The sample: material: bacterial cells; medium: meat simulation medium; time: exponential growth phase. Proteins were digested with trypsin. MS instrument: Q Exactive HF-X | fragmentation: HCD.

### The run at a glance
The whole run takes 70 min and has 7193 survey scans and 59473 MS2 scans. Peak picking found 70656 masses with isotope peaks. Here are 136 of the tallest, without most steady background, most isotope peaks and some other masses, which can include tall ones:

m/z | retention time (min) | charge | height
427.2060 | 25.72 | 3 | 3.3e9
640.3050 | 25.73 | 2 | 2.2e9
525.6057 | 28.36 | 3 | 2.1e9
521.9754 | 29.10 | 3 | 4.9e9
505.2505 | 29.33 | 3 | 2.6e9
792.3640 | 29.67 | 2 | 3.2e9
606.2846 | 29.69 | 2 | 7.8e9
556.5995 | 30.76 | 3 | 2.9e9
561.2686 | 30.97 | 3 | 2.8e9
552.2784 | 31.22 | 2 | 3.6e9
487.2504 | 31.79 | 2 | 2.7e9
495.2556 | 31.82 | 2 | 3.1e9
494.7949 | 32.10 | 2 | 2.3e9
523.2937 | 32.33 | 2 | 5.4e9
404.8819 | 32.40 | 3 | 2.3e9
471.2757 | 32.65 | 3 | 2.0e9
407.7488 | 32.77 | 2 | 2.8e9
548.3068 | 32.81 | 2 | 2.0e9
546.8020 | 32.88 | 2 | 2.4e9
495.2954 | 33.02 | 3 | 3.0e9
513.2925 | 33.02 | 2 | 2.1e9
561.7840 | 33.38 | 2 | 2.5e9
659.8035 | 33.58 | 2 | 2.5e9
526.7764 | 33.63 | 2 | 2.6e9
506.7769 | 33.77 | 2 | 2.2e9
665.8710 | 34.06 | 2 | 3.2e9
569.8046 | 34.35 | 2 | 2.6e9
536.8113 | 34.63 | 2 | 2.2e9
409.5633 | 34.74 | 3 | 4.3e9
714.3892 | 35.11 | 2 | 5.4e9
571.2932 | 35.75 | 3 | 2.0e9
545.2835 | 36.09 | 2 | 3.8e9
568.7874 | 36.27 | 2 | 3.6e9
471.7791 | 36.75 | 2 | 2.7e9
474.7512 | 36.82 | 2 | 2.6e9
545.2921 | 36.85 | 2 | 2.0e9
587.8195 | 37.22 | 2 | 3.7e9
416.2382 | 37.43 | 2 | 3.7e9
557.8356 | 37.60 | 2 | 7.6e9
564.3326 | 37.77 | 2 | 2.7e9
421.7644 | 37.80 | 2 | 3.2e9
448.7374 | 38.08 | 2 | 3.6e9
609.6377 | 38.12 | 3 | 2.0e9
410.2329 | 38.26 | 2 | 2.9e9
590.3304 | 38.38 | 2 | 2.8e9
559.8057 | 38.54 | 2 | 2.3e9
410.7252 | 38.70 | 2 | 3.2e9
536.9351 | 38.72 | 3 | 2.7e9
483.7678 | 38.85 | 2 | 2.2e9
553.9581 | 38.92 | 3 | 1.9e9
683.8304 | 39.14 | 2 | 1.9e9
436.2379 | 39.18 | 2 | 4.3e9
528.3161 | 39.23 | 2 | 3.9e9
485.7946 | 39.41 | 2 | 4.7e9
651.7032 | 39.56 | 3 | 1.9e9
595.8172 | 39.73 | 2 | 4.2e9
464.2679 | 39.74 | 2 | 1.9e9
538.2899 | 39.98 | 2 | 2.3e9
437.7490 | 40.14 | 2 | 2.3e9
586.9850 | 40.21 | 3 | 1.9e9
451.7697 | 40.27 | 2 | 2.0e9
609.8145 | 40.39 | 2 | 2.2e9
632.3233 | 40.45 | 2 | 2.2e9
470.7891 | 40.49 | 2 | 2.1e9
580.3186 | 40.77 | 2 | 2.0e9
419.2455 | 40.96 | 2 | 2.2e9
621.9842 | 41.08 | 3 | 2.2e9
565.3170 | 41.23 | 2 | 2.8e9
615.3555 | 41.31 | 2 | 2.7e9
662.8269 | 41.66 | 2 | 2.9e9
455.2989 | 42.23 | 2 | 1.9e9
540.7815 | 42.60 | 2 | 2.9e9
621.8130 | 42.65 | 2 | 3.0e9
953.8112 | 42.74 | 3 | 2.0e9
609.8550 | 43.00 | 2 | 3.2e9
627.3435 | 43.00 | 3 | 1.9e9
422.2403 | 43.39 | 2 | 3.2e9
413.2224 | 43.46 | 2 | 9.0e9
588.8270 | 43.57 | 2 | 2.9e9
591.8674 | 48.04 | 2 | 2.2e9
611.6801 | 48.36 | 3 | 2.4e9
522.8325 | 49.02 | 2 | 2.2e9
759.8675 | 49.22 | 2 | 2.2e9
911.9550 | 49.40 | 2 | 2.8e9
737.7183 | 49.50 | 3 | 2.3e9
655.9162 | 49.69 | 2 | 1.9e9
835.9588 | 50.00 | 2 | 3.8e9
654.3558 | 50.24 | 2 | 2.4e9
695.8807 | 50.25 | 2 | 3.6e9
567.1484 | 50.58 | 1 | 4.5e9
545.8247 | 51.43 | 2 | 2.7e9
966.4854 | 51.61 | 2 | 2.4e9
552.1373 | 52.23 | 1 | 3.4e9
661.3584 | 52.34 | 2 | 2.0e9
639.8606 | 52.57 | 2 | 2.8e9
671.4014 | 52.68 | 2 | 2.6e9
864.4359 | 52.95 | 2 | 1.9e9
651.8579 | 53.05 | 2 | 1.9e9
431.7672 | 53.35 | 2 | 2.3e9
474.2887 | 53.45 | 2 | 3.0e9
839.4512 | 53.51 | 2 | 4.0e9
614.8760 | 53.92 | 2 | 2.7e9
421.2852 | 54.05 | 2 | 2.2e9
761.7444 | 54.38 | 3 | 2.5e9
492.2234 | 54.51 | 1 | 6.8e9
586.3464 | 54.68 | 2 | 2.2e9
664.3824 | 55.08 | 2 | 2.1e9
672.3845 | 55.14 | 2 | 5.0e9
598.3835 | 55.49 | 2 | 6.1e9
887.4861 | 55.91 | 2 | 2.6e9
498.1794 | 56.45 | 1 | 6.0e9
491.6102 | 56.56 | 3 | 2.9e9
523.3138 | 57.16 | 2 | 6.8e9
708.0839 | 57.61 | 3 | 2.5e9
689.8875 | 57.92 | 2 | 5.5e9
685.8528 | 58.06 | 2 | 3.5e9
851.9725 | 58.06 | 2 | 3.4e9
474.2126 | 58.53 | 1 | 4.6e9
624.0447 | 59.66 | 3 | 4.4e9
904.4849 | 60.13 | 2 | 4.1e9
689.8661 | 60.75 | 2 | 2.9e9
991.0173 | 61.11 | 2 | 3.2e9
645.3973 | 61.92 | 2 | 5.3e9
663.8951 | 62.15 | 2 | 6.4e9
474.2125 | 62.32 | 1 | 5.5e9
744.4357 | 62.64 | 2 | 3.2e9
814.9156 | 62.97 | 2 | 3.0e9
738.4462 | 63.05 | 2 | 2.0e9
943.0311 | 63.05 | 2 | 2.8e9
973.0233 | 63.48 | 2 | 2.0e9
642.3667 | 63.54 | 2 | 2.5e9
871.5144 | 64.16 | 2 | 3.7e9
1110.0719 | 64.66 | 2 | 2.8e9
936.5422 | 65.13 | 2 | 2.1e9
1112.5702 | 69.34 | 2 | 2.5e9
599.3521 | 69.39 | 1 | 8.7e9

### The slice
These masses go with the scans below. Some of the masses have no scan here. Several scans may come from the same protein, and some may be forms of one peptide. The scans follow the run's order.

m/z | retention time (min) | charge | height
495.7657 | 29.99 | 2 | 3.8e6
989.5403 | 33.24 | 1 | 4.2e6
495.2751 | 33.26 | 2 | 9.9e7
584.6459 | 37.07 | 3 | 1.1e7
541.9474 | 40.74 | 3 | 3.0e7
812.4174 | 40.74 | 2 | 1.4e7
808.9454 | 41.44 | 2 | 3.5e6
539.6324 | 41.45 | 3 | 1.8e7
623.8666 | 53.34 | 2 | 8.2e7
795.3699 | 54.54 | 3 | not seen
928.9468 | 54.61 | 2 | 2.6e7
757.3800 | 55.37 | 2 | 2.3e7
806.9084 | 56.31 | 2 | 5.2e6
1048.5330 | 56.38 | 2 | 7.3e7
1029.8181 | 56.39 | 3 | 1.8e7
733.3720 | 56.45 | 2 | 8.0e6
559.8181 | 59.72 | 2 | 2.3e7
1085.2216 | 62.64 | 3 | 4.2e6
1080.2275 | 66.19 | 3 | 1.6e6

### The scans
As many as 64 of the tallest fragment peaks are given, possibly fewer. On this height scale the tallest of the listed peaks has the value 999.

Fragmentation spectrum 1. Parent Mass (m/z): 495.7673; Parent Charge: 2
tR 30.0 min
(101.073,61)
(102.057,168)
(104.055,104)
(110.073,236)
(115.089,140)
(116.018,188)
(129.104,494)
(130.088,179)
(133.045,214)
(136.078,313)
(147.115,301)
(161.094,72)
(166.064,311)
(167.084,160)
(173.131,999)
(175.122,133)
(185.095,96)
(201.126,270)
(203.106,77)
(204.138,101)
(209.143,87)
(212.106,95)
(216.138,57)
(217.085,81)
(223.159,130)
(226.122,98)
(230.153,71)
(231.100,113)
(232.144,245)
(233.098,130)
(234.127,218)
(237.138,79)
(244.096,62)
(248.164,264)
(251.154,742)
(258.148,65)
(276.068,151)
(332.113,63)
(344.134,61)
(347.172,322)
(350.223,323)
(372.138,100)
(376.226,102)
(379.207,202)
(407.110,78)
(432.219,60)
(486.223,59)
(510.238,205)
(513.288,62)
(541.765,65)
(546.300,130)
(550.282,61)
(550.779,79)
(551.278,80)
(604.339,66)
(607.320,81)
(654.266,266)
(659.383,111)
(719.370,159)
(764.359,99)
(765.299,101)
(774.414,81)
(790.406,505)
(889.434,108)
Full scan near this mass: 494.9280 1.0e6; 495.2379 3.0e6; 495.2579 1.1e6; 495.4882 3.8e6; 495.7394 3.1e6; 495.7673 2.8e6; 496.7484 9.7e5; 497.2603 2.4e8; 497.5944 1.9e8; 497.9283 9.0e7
Candidates, best first:
* SIAN[+0.9840]DITQK [99%]
Protein: Haloacid dehalogenase (CKN69_10680, A0A7Z8G4B0)
Peak identities: a2 (173.13), y7 (790.41), y1-18 (129.10), y1 (147.12), b2 (201.13), y1-17 (130.09), y6 (719.37), y3 (376.23), y5 (604.34), y2-17 (258.15), imm. Q (101.07)

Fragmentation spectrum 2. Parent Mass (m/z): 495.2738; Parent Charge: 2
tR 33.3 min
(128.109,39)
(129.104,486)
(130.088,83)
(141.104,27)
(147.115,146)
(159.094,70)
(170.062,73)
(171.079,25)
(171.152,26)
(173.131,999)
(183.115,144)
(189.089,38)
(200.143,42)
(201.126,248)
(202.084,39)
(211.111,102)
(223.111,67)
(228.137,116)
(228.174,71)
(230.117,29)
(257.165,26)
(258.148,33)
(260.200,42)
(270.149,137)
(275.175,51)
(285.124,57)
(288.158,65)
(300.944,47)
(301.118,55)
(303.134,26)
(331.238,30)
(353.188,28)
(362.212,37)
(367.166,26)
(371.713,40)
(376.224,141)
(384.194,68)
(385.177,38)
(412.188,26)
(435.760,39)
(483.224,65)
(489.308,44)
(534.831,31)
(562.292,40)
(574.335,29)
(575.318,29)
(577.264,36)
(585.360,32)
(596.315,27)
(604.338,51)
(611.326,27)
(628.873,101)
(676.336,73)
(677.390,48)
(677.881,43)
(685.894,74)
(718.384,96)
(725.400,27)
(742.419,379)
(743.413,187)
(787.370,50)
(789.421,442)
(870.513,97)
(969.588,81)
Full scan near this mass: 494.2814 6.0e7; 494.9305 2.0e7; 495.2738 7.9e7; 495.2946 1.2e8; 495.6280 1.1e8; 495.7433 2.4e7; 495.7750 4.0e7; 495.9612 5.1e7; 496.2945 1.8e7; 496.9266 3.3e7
Compared with scan 1, this peptide measures about 0.99 Da lighter. Shared peaks include scan 1's b2, y1, y3 and y5. Moved by the same mass: scan 1's y6 to 718.38, y7 to 789.42.
Candidates, best first:
* SIANDITQK [99%]
Protein: Haloacid dehalogenase (CKN69_10680, A0A7Z8G4B0)
Peak identities: a2 (173.13), y1-18 (129.10), y7 (789.42), b2 (201.13), y1 (147.12), b2-18 (183.12), y3 (376.22), y6 (718.38), y1-17 (130.09), b5-18 (483.22), internal-AND (301.12), y2 (275.18), y5 (604.34), y4 (489.31), y2-17 (258.15), internal-TQ (230.12), b6-18 (596.32), y2-18 (257.17)
Probably mixed in: LNSTVVKPANEAIK/3 at m/z 495.29, with b2 (228.14), y2 (260.20), y3 (331.24), y7 (742.42), y8 (870.51), y9 (969.59)

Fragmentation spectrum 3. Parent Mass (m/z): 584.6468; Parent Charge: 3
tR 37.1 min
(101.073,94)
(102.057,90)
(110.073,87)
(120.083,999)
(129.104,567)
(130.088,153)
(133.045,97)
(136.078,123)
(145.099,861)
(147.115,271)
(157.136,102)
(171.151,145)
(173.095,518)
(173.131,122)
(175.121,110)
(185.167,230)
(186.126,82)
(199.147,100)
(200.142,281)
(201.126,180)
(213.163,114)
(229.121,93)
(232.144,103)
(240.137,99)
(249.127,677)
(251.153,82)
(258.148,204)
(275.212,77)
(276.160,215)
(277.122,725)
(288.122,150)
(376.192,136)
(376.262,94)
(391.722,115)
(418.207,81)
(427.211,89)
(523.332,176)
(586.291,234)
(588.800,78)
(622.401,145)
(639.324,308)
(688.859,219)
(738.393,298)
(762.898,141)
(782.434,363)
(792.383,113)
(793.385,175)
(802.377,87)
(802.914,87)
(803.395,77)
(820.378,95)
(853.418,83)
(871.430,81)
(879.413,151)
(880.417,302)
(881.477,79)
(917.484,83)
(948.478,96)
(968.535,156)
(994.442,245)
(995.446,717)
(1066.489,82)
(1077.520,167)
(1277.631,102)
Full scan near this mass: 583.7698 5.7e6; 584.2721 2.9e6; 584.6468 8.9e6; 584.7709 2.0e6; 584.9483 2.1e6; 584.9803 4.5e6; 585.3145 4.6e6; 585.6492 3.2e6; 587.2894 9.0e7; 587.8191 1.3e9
Candidates, best first:
* NLKDDPTSVC[+57.0215]VFTKK [99%]
Protein: Haloacid dehalogenase (CKN69_10680, A0A7Z8G4B0)
Peak identities: imm. F (120.08), y1-18 (129.10), y6 (782.43), a2 (200.14), y1 (147.12), b5 (586.29), y4 (523.33), y8 (968.54), y1-17 (130.09), y5 (622.40), y13^2+ (762.90), y6^2+ (391.72), imm. C(cam) (133.05), y3 (376.26), b8-18^2+ (427.21), b8-18 (853.42), b8 (871.43), y2 (275.21)
Probably mixed in: FEVVTVEKQETADEK/3 at m/z 584.64, with y2 (276.16), b2 (277.12), b3 (376.19), y7 (820.38), y8 (948.48), y9 (1077.52)

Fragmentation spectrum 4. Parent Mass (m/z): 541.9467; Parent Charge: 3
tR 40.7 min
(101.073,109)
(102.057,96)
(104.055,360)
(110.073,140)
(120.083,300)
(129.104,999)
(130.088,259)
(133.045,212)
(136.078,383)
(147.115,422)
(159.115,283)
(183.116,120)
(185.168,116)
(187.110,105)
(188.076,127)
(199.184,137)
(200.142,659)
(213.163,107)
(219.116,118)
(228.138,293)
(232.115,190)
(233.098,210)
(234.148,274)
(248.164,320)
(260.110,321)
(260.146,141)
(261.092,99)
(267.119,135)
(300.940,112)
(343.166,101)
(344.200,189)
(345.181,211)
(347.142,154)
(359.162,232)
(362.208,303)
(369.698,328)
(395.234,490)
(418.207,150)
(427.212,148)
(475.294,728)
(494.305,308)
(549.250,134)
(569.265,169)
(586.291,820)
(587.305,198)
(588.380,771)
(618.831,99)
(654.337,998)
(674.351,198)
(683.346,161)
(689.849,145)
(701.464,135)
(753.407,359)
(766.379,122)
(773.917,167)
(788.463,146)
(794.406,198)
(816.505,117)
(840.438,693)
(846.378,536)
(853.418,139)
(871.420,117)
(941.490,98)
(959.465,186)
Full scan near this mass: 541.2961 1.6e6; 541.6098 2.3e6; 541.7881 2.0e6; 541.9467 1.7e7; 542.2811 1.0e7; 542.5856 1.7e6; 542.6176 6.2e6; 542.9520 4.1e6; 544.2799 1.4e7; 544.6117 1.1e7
Compared with scan 3, the neutral mass is about 128.10 Da lighter. The peaks in common include scan 3's b5, b8 and y1. Moved by the same mass: scan 3's y3 to 248.16 (y2 here), y4 to 395.23 (y3 here), y5 to 494.31 (y4 here), y6 to 654.34 (y5 here), y8 to 840.44 (y7 here).
Candidates, best first:
* NLKDDPTSVC[+57.0215]VFTK [99%]
Protein: Haloacid dehalogenase (CKN69_10680, A0A7Z8G4B0)
Peak identities: y1-18 (129.10), y5 (654.34), b5 (586.29), y7 (840.44), a2 (200.14), y3 (395.23), y1 (147.12), y6 (753.41), internal-VC[+57.0215] (260.11), y2 (248.16), y4 (494.31), imm. F (120.08), b2 (228.14), internal-SV-28 (159.12), y1-17 (130.09), internal-KDD (359.16), imm. C(cam) (133.05), internal-VC[+57.0215]-28 (232.12), b5-17 (569.27), b6 (683.35), internal-SVC[+57.0215] (347.14), b8-18^2+ (427.21), y12-18^2+ (689.85), b8-18 (853.42), b7-18 (766.38), b8 (871.42), internal-SV (187.11), y8 (941.49)

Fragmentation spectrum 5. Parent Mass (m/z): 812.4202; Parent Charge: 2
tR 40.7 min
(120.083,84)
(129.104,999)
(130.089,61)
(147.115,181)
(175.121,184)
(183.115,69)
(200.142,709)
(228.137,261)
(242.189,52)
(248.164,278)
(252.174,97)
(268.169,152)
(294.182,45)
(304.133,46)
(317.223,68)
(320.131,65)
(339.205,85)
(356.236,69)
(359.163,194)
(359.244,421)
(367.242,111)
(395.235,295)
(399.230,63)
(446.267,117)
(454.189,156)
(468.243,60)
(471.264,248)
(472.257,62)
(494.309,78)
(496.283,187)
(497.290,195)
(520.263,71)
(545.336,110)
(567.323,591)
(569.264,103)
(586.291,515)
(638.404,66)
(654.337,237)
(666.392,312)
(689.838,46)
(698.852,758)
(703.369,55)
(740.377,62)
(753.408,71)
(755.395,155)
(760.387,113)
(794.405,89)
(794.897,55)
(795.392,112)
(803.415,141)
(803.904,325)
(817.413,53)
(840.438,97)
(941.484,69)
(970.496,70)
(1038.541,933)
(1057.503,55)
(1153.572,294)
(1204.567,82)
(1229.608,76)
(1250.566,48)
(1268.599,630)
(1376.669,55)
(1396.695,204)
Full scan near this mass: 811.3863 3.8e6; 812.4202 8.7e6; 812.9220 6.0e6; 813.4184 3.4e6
Same neutral mass as scan 4, in a different charge state and at about the same time. The peaks in common include that scan's y1, y2, y3, y4, y5, y6, y7 and y8.
Candidates, best first:
* NLKDDPTSVC[+57.0215]VFTK [99%]
Protein: Haloacid dehalogenase (CKN69_10680, A0A7Z8G4B0)
Peak identities: y1-18 (129.10), y9 (1038.54), y12^2+ (698.85), a2 (200.14), y11 (1268.60), b5 (586.29), prec-17^2+ (803.90), y3 (395.24), y10 (1153.57), y2 (248.16), b2 (228.14), b4 (471.26), y5 (654.34), y12 (1396.70), internal-KDD (359.16), y1 (147.12), y13^2+ (755.40), prec-18^2+ (803.42), b5-17 (569.26), y7 (840.44), b3-17 (339.21), imm. F (120.08), y4 (494.31), b11 (1229.61), y6 (753.41), b9 (970.50), b3 (356.24), y8 (941.48), y1-17 (130.09), b12 (1376.67), internal-LK (242.19)

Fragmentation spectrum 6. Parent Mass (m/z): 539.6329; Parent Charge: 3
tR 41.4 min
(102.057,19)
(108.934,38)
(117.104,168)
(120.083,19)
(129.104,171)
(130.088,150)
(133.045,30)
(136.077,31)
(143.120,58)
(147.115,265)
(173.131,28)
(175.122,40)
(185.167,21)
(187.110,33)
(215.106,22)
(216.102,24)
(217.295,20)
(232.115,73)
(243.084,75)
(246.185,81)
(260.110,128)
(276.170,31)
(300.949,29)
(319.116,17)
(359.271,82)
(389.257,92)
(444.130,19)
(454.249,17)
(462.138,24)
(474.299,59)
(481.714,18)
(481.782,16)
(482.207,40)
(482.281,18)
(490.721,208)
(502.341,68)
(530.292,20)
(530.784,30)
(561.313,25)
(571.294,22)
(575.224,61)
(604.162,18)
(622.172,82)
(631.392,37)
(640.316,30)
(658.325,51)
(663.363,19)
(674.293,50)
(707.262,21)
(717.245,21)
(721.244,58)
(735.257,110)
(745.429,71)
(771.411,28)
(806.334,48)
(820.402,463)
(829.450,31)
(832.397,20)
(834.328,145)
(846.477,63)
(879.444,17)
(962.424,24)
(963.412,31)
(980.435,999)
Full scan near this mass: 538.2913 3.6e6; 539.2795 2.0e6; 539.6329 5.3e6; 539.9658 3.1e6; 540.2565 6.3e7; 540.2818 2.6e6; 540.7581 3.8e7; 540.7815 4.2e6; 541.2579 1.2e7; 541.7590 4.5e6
Candidates, best first:
* KENQASITNELITR [90%]
Protein: Haloacid dehalogenase (CKN69_10680, A0A7Z8G4B0)
Peak identities: y3 (389.26), y6 (745.43), y4 (502.34), y7 (846.48), b6 (658.33), y1 (175.12), y5 (631.39), y2 (276.17), y7-17 (829.45), b6-18 (640.32), b7 (771.41), b5 (571.29), imm. E (102.06)

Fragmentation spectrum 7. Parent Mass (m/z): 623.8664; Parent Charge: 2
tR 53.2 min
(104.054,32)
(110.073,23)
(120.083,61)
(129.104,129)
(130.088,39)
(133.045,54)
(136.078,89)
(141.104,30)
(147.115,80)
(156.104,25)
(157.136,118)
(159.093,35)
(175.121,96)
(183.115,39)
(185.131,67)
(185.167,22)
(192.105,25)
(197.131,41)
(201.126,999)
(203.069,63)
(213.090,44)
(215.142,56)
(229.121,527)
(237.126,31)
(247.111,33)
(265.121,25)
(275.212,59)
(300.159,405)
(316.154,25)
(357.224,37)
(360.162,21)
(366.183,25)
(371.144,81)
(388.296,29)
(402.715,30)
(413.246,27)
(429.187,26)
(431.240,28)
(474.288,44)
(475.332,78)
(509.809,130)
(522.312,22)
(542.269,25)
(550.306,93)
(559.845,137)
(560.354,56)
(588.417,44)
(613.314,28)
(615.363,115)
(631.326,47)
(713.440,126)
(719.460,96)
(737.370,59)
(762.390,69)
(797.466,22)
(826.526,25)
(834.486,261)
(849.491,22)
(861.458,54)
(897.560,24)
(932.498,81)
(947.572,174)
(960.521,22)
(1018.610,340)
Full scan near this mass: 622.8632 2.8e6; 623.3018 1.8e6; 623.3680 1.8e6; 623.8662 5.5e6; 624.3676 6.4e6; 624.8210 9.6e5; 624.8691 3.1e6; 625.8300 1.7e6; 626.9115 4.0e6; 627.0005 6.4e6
Candidates, best first:
* DIALDMLSLKK [99%]
Protein: Haloacid dehalogenase (CKN69_10680, A0A7Z8G4B0)
Peak identities: a2 (201.13), b2 (229.12), b3 (300.16), y9 (1018.61), y7 (834.49), y8 (947.57), y9^2+ (509.81), y1-18 (129.10), internal-IA-28 (157.14), y6 (719.46), y1 (147.12), y4 (475.33), internal-IA (185.13), y2 (275.21), y8^2+ (474.29), y5 (588.42), y1-17 (130.09), imm. M (104.05), y3 (388.30), b4 (413.25), internal-LDM (360.16)

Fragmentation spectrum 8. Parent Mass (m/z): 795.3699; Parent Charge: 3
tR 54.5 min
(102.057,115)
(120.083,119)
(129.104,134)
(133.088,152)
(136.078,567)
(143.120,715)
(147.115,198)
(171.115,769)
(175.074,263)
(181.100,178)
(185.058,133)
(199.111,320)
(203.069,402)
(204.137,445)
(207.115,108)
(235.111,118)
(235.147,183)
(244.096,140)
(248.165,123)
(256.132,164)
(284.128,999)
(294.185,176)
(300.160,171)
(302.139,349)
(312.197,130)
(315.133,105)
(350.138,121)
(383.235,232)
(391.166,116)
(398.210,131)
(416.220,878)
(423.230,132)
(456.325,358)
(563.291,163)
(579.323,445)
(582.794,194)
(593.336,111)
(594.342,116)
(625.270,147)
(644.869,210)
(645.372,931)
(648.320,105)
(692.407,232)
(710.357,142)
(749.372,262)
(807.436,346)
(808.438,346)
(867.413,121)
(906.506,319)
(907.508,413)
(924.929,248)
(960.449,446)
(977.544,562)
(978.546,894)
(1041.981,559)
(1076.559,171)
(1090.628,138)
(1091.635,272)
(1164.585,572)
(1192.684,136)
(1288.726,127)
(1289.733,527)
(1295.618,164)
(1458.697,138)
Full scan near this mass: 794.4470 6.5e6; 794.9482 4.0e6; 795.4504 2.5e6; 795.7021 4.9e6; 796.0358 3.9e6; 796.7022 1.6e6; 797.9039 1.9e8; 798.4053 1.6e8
Candidates, best first:
* DSVYADQFYMPNKDFFPDGK [99%]
Protein: Haloacid dehalogenase (CKN69_10680, A0A7Z8G4B0)
Peak identities: b3-18 (284.13), y4 (416.22), y10 (1164.59), imm. Y (136.08), y17^2+ (1041.98), y16^2+ (960.45), y2 (204.14), b2 (203.07), b3 (302.14), a2 (175.07), internal-PNKDFF (749.37), y15^2+ (924.93), y1 (147.12), y10^2+ (582.79), y11 (1295.62), y5 (563.29), y6 (710.36), y12 (1458.70), y1-18 (129.10), b2-18 (185.06), y4-18 (398.21), y14^2+ (867.41), internal-YAD (350.14), imm. F (120.08), internal-DQF (391.17), internal-ADQ (315.13), y11^2+ (648.32)
Probably mixed in: GIEPTIAVDLPAYTK/2 at m/z 794.45, with b2 (171.12), y2 (248.17), b3 (300.16), y5 (579.32), y6 (692.41), y7 (807.44), y8 (906.51), y9 (977.54), y10 (1090.63), y12 (1288.73)

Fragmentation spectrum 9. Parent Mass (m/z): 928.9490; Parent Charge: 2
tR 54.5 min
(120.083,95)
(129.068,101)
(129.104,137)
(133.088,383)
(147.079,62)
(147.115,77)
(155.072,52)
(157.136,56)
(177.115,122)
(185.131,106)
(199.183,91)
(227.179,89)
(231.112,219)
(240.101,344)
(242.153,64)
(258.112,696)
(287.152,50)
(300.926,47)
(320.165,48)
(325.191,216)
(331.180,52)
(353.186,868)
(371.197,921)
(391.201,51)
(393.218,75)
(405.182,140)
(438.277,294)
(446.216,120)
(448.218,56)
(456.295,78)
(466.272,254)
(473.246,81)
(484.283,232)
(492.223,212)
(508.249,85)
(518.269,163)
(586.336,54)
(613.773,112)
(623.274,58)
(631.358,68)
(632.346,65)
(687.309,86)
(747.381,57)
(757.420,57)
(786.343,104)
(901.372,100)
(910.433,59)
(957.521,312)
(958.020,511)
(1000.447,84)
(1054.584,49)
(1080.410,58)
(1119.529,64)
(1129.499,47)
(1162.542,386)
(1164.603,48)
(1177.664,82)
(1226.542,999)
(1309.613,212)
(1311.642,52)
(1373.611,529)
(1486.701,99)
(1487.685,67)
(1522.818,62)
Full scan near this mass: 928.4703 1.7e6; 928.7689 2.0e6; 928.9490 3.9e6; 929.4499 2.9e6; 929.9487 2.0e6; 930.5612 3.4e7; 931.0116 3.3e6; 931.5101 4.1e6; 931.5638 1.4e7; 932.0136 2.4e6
Candidates, best first:
* EQLIFPEVDYDM[+15.9949]VDK [99%]
Protein: Large ribosomal subunit protein uL5 (rplE, A0A2R7ZU81)
Peak identities: y10 (1226.54), b3 (371.20), b3-18 (353.19), b2 (258.11), y11 (1373.61), y10-64 (1162.54), b2-18 (240.10), b4-18 (466.27), b4 (484.28), y11-64 (1309.61), y1-18 (129.10), y10^2+ (613.77), y6 (786.34), y7 (901.37), y12 (1486.70), imm. F (120.08), internal-LI-28 (199.18), internal-LI (227.18), y11^2+ (687.31), y4 (508.25), y8 (1000.45), internal-FPEV (473.25), y1 (147.12), b5 (631.36), internal-QL (242.15), y5 (623.27)

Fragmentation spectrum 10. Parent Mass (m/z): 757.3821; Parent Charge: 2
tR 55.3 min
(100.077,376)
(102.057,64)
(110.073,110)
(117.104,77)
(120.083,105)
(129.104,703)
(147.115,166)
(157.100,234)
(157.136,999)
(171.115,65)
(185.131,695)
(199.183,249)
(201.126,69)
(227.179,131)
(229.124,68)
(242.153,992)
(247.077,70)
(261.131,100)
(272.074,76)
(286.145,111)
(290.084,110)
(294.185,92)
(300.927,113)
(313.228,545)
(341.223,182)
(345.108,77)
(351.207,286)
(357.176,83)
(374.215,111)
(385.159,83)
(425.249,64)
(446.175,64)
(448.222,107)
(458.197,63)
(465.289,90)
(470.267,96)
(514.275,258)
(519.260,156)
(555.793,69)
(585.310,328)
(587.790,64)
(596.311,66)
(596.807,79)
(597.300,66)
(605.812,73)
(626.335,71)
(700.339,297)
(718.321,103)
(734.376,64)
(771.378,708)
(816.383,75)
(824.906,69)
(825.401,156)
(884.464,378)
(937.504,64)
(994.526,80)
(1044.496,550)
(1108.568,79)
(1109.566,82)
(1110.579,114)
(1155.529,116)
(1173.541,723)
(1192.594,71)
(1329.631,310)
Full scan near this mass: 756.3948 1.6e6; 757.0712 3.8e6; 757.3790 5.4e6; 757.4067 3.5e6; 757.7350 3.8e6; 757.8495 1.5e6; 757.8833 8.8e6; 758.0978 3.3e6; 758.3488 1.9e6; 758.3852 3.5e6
Candidates, best first:
* ALGVEC[+57.0215]IADAYGFK [99%]
Protein: Haloacid dehalogenase (CKN69_10680, A0A7Z8G4B0)
Peak identities: a2 (157.14), b3 (242.15), y10 (1173.54), y7 (771.38), y1-18 (129.10), b2 (185.13), y9 (1044.50), a4 (313.23), y8 (884.46), y5 (585.31), y12 (1329.63), y6 (700.34), y3 (351.21), y4 (514.28), internal-GV (157.10), b4 (341.22), y1 (147.12), y10-18 (1155.53), internal-GVE (286.15), internal-EC[+57.0215] (290.08), imm. F (120.08), b5 (470.27), y2 (294.19), internal-EC[+57.0215]-18 (272.07), internal-LG (171.12), internal-GVEC[+57.0215] (446.18), imm. E (102.06)

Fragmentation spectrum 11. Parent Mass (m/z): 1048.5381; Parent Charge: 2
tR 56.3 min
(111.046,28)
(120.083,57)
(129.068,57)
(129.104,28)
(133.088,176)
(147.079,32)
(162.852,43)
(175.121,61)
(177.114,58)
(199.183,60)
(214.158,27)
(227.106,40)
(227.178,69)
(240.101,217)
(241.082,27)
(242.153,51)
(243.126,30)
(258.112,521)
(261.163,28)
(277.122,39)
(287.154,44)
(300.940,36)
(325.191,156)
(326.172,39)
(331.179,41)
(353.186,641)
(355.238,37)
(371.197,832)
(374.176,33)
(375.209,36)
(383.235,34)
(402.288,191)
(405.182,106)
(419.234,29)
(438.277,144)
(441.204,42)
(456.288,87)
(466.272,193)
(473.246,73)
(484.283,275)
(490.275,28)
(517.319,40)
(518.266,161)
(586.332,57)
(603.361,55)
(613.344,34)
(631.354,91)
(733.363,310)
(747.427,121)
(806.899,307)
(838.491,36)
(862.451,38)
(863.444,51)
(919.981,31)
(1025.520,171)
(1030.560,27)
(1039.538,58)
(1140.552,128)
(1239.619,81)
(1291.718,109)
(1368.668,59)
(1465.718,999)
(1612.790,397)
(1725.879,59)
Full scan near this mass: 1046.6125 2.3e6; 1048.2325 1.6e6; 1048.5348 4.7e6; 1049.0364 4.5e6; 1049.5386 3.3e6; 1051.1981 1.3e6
Relative to scan 9, the neutral mass is about 239.18 Da heavier. Recurring here: scan 9's b2, b3, b4 and b5. Shifted by that mass: that scan's y4 to 747.43 (y6 here), y5 to 862.45 (y7 here), y6 to 1025.52 (y8 here), y7 to 1140.55 (y9 here), y8 to 1239.62 (y10 here).
Candidates, best first:
* EQLIFPEVDYDMVDKVR [99%]
Protein: Large ribosomal subunit protein uL5 (rplE, A0A2R7ZU81)
Peak identities: y12 (1465.72), b3 (371.20), b3-18 (353.19), b2 (258.11), y13 (1612.79), y12^2+ (733.36), y13^2+ (806.90), b4 (484.28), b2-18 (240.10), b4-18 (466.27), y3 (402.29), y8 (1025.52), y9 (1140.55), y6 (747.43), b5 (631.35), a4 (456.29), y10 (1239.62), internal-FPEV (473.25), internal-LI (227.18), y1 (175.12), internal-LI-28 (199.18), y14 (1725.88), y11 (1368.67), prec-18^2+ (1039.54), imm. F (120.08), a5 (603.36), internal-QL (242.15), y14^2+ (863.44), internal-PEVD (441.20), internal-PE (227.11), y4 (517.32), y7 (862.45), internal-QLI (355.24), b5-18 (613.34), internal-FPE (374.18), y15^2+ (919.98), internal-IF (261.16), internal-QL-28 (214.16), b2-17 (241.08)

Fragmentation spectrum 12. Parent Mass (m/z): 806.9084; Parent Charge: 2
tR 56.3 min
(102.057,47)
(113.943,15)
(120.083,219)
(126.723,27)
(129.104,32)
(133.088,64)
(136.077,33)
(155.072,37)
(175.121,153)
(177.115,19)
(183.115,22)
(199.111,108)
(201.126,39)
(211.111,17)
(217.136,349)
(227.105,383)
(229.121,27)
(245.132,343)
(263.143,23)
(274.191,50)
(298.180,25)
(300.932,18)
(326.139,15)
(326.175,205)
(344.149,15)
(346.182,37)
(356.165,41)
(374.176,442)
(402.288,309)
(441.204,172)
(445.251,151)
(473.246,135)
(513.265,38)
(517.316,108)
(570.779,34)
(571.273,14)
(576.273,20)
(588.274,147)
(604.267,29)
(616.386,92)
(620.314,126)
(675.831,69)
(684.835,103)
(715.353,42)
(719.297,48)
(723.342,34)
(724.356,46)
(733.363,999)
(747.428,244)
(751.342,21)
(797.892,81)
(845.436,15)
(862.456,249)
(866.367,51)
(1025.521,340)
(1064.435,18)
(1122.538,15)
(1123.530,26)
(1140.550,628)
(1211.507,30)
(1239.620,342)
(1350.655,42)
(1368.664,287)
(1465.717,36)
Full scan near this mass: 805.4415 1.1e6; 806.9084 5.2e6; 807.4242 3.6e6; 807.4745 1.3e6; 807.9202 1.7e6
Compared with scan 11, this peptide measures about 483.26 Da lighter. The peaks in common include that scan's y6, y7, y8, y9, y10, y11, y12 and y12^2+.
Candidates, best first:
* FPEVDYDMVDKVR [90%]
Protein: Large ribosomal subunit protein uL5 (rplE, A0A2R7ZU81)
Peak identities: y12^2+ (733.36), y9 (1140.55), b3 (374.18), internal-PE (227.11), a2 (217.14), b2 (245.13), y10 (1239.62), y8 (1025.52), y3 (402.29), y11 (1368.66), y7 (862.46), y6 (747.43), imm. F (120.08), internal-PEV (326.18), internal-PEVD (441.20), y1 (175.12), a4 (445.25), b5 (588.27), b4 (473.25), y10^2+ (620.31), internal-PE-28 (199.11), y4 (517.32), y11^2+ (684.84), y5 (616.39), prec-18^2+ (797.89), y11-18^2+ (675.83), b7 (866.37), y2 (274.19), internal-PEVDYD (719.30), imm. E (102.06), y12-18^2+ (724.36), y11-18 (1350.66), b3-18 (356.17), internal-EV-28 (201.13), y8^2+ (513.27), a3 (346.18), y12 (1465.72), a6 (723.34), y9^2+ (570.78), imm. Y (136.08), b10 (1211.51), internal-PEVDY (604.27), internal-EV (229.12), y9-17 (1123.53), b6 (751.34), internal-EV-18 (211.11), y9-18 (1122.54), y7-17 (845.44), internal-EVD (344.15), internal-EVD-18 (326.14)

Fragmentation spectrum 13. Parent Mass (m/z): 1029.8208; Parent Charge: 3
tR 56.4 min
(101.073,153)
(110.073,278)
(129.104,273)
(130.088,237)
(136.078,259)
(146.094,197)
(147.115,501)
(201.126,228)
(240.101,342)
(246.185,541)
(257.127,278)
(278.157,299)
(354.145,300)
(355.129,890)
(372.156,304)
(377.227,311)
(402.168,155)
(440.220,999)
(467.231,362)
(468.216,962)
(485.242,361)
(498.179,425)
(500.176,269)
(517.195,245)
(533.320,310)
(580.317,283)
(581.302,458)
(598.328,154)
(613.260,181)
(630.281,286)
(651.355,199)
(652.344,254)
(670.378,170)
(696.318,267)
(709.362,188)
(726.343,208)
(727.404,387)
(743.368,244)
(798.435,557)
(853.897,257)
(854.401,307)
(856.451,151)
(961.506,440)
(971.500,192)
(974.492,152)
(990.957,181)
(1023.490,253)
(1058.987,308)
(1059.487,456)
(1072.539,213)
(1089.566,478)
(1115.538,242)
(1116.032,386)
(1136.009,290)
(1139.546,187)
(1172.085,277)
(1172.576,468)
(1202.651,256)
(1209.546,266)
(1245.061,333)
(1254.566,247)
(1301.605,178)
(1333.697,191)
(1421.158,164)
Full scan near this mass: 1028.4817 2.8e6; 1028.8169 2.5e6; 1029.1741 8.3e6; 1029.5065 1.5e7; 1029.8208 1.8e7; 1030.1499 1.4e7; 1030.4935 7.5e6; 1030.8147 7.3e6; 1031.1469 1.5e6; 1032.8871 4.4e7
Candidates, best first:
* QQDIIAFGDEDNDYEMIQYAGHGVVMK with an M+1 precursor [99%]
Protein: Haloacid dehalogenase (CKN69_10680, A0A7Z8G4B0)
Peak identities: b4-17 (468.22), b3-17 (355.13), y8 (798.44), y1 (147.12), y10 (1089.57), b5-17 (581.30), y9 (961.51), y7 (727.40), b4-18 (467.23), b4 (485.24), b2-17 (240.10), y22^2+ (1245.06), y3 (377.23), y5 (533.32), b3 (372.16), b3-18 (354.15), y2 (278.16), y20^2+ (1136.01), b5-18 (580.32), b2 (257.13), imm. H (110.07), y1-18 (129.10), y21^2+ (1209.55), imm. Y (136.08), y11 (1202.65), b6-17 (652.34), y1-17 (130.09), y10-17 (1072.54), b6-18 (651.36), y12 (1333.70), y23^2+ (1301.61), y6 (670.38), b5 (598.33), a1 (101.07)

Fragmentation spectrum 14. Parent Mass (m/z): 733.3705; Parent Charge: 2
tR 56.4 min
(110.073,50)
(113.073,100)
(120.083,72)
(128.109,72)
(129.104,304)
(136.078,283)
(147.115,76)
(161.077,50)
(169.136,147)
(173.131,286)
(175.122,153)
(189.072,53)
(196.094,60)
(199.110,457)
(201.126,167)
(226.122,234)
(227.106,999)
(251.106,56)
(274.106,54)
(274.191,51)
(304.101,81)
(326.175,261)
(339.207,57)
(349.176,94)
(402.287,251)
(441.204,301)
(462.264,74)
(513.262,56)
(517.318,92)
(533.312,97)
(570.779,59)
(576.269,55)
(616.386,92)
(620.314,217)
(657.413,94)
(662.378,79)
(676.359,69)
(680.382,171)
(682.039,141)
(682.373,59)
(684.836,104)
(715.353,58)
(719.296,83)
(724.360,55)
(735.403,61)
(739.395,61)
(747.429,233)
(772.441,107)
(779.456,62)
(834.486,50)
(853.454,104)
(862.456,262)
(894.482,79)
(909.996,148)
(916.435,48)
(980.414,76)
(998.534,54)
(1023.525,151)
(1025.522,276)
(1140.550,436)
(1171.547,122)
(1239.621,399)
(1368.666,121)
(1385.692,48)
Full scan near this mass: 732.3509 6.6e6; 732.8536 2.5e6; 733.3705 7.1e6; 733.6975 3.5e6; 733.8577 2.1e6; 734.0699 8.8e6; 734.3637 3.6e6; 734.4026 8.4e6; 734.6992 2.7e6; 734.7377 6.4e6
Relative to scan 12, the neutral mass is about 147.08 Da lighter. Recurring here: scan 12's y8, y8^2+, y9, y9^2+, y10, y10^2+, y11 and y11^2+. Shifted by that mass: that scan's b3 to 227.11 (b2 here), b4 to 326.18 (b3 here), b5 to 441.20 (b4 here), b7 to 719.30 (b6 here).
Candidates, best first:
* PEVDYDMVDKVR [90%]
Protein: Large ribosomal subunit protein uL5 (rplE, A0A2R7ZU81)
Peak identities: b2 (227.11), a2 (199.11), y9 (1140.55), y10 (1239.62), b4 (441.20), imm. Y (136.08), y8 (1025.52), y7 (862.46), b3 (326.18), y3 (402.29), y6 (747.43), y10^2+ (620.31), y1 (175.12), y11 (1368.67), y11^2+ (684.84), y4 (517.32), y5 (616.39), b6 (719.30), y9^2+ (570.78), y8^2+ (513.26), prec-18^2+ (724.36), y2 (274.19)

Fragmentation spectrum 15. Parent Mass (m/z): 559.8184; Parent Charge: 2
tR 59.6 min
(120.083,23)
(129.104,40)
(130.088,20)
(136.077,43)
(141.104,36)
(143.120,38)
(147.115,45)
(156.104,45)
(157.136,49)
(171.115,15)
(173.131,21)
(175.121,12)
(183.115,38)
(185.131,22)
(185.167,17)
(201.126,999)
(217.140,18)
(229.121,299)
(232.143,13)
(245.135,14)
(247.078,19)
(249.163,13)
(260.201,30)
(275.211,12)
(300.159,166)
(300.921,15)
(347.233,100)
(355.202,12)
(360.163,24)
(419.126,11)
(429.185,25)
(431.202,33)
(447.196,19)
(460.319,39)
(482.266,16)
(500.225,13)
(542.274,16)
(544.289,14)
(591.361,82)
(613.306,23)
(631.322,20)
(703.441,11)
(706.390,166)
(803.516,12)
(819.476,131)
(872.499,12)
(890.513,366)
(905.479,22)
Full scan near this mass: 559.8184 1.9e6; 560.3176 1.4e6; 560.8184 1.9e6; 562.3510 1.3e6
Compared with scan 7, this peptide measures about 128.10 Da lighter. The peaks in common include that scan's b2, b3 and y1. Shifted by that mass: scan 7's y3 to 260.20 (y2 here), y4 to 347.23 (y3 here), y5 to 460.32 (y4 here), y6 to 591.36 (y5 here), y7 to 706.39 (y6 here).
Candidates, best first:
* DIALDMLSLK [99%]
Protein: Haloacid dehalogenase (CKN69_10680, A0A7Z8G4B0)
Peak identities: a2 (201.13), y8 (890.51), b2 (229.12), b3 (300.16), y6 (706.39), y7 (819.48), y3 (347.23), y5 (591.36), internal-IA-28 (157.14), y1 (147.12), y1-18 (129.10), y4 (460.32), internal-ALDM (431.20), y2 (260.20), internal-LDM (360.16), internal-IA (185.13), y1-17 (130.09), internal-DMLS (447.20), internal-DM (247.08), internal-ML-28 (217.14), internal-ML (245.14), y8-18 (872.50)

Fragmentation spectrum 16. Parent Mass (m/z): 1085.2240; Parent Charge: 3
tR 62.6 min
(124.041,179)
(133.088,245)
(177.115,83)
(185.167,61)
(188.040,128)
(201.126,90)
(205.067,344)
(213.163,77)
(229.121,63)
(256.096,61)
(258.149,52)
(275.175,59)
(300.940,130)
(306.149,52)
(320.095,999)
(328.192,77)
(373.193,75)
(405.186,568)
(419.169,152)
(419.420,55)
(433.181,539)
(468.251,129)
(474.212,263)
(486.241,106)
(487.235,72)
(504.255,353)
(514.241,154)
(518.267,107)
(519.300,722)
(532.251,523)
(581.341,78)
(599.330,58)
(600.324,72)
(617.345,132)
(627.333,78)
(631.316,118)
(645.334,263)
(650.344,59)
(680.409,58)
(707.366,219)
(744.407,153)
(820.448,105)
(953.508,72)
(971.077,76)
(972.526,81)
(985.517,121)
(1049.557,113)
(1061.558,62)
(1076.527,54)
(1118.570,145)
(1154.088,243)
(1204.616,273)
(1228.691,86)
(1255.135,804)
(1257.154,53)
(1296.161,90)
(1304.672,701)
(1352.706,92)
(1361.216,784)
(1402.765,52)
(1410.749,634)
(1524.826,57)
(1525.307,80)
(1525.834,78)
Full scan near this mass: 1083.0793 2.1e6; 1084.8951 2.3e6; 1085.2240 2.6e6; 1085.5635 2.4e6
Candidates, best first:
* GM[+15.9949]DIVIVTTANTDEESRELLTQLGMPFQK with an M+1 precursor [99%]
Protein: Large ribosomal subunit protein uL5 (rplE, A0A2R7ZU81)
Peak identities: b3 (320.10), y22^2+ (1255.14), y24^2+ (1361.22), y4 (519.30), y23^2+ (1304.67), y25^2+ (1410.75), a4 (405.19), b4 (433.18), b5 (532.25), a5 (504.26), b2 (205.07), y21^2+ (1204.62), b6 (645.33), y20^2+ (1154.09), y6 (707.37), b5-18 (514.24), b7 (744.41), y19^2+ (1118.57), a6 (617.35), b5-64 (468.25), y9 (1049.56), y7 (820.45), y24-17^2+ (1352.71), internal-VT (201.13), y23-17^2+ (1296.16), b6-18 (627.33), b6-64 (581.34), internal-IV (213.16), internal-DIV (328.19), internal-PFQ (373.19), y16^2+ (953.51), internal-DI (229.12), y18^2+ (1061.56), internal-IV-28 (185.17), b3-64 (256.10), y5 (650.34), y2 (275.18), b7-64 (680.41), y2-17 (258.15)

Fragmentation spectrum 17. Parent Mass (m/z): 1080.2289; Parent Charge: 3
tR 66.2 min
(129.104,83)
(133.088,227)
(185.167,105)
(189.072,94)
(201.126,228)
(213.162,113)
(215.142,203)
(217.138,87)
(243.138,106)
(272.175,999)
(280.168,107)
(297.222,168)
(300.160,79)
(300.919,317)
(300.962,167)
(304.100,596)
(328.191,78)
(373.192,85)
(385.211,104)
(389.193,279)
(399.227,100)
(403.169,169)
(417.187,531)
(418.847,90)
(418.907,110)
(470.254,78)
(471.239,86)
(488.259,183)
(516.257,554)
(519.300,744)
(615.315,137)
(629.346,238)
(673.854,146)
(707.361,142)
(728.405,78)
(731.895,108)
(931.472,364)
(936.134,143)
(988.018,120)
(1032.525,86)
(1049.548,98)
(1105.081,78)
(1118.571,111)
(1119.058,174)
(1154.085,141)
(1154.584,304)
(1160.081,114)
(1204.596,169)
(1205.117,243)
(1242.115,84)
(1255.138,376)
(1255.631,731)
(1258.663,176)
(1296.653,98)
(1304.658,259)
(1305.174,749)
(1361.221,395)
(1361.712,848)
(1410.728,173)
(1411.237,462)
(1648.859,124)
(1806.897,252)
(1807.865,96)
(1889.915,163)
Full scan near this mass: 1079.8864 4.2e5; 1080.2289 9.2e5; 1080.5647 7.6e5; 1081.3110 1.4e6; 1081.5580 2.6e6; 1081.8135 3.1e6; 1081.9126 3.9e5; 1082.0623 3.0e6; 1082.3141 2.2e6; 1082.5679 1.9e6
Candidates, best first:
* GMDIVIVTTANTDEESRELLTQLGMPFQK with an M+2 precursor [75%]
* GMDIVIVTTAN[+0.9840]TDEESRELLTQLGMPFQK with an M+1 precursor [15%]
Deamidation and a 13C precursor both add about 1 Da.
Protein: Large ribosomal subunit protein uL5 (rplE, A0A2R7ZU81)
Peak identities (top candidate): y24^2+ 13C (1361.71), y4 (519.30), y22^2+ 13C (1255.63), b3 (304.10), b5 (516.26), b4 (417.19), y25^2+ 13C (1411.24), y24^2+ (1361.22), y22^2+ (1255.14), y8-17 (931.47), y20^2+ 13C (1154.58), a4 (389.19), y23^2+ (1304.66), b6 (629.35), a5 (488.26), y25^2+ (1410.73), y21^2+ (1204.60), y6 (707.36), y20^2+ (1154.09), y19^2+ (1118.57), y9 (1049.55), b2 (189.07), y9-17 (1032.53), internal-PFQ (373.19), y1-18 (129.10), b7 (728.41), internal-DIV (328.19)

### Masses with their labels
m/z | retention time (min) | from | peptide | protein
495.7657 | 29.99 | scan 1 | SIAN[+0.9840]DITQK | Haloacid dehalogenase (A0A7Z8G4B0)
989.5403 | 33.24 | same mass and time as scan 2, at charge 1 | SIANDITQK | Haloacid dehalogenase (A0A7Z8G4B0)
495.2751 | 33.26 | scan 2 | SIANDITQK | Haloacid dehalogenase (A0A7Z8G4B0)
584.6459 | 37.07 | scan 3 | NLKDDPTSVC[+57.0215]VFTKK | Haloacid dehalogenase (A0A7Z8G4B0)
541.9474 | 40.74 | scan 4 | NLKDDPTSVC[+57.0215]VFTK | Haloacid dehalogenase (A0A7Z8G4B0)
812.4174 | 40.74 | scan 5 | NLKDDPTSVC[+57.0215]VFTK | Haloacid dehalogenase (A0A7Z8G4B0)
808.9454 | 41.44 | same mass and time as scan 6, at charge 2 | KENQASITNELITR | Haloacid dehalogenase (A0A7Z8G4B0)
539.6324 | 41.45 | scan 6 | KENQASITNELITR | Haloacid dehalogenase (A0A7Z8G4B0)
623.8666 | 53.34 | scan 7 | DIALDMLSLKK | Haloacid dehalogenase (A0A7Z8G4B0)
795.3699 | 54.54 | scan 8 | DSVYADQFYMPNKDFFPDGK | Haloacid dehalogenase (A0A7Z8G4B0)
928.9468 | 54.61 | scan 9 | EQLIFPEVDYDM[+15.9949]VDK | rplE
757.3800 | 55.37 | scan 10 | ALGVEC[+57.0215]IADAYGFK | Haloacid dehalogenase (A0A7Z8G4B0)
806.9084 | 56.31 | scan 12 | FPEVDYDMVDKVR | rplE
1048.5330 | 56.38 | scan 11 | EQLIFPEVDYDMVDKVR | rplE
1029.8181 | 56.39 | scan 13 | QQDIIAFGDEDNDYEMIQYAGHGVVMK with an M+1 precursor | Haloacid dehalogenase (A0A7Z8G4B0)
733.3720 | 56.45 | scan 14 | PEVDYDMVDKVR | rplE
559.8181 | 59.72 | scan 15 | DIALDMLSLK | Haloacid dehalogenase (A0A7Z8G4B0)
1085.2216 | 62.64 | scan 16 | GM[+15.9949]DIVIVTTANTDEESRELLTQLGMPFQK with an M+1 precursor | rplE
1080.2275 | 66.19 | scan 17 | GMDIVIVTTANTDEESRELLTQLGMPFQK with an M+2 precursor (uncertain) | rplE

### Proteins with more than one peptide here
- Scans 1, 2, 3, 4, 5, 6, 7, 8, 10, 13 and 15: 9 peptides of Haloacid dehalogenase (CKN69_10680, A0A7Z8G4B0). These scans cover residues 90-100, 113-132, 142-169, 196-236 and 244-252 of its 270 residues.
- Scans 9, 11, 12, 14, 16 and 17: 5 peptides of Large ribosomal subunit protein uL5 (rplE, A0A2R7ZU81). These scans cover residues 134-179 of its 179 residues.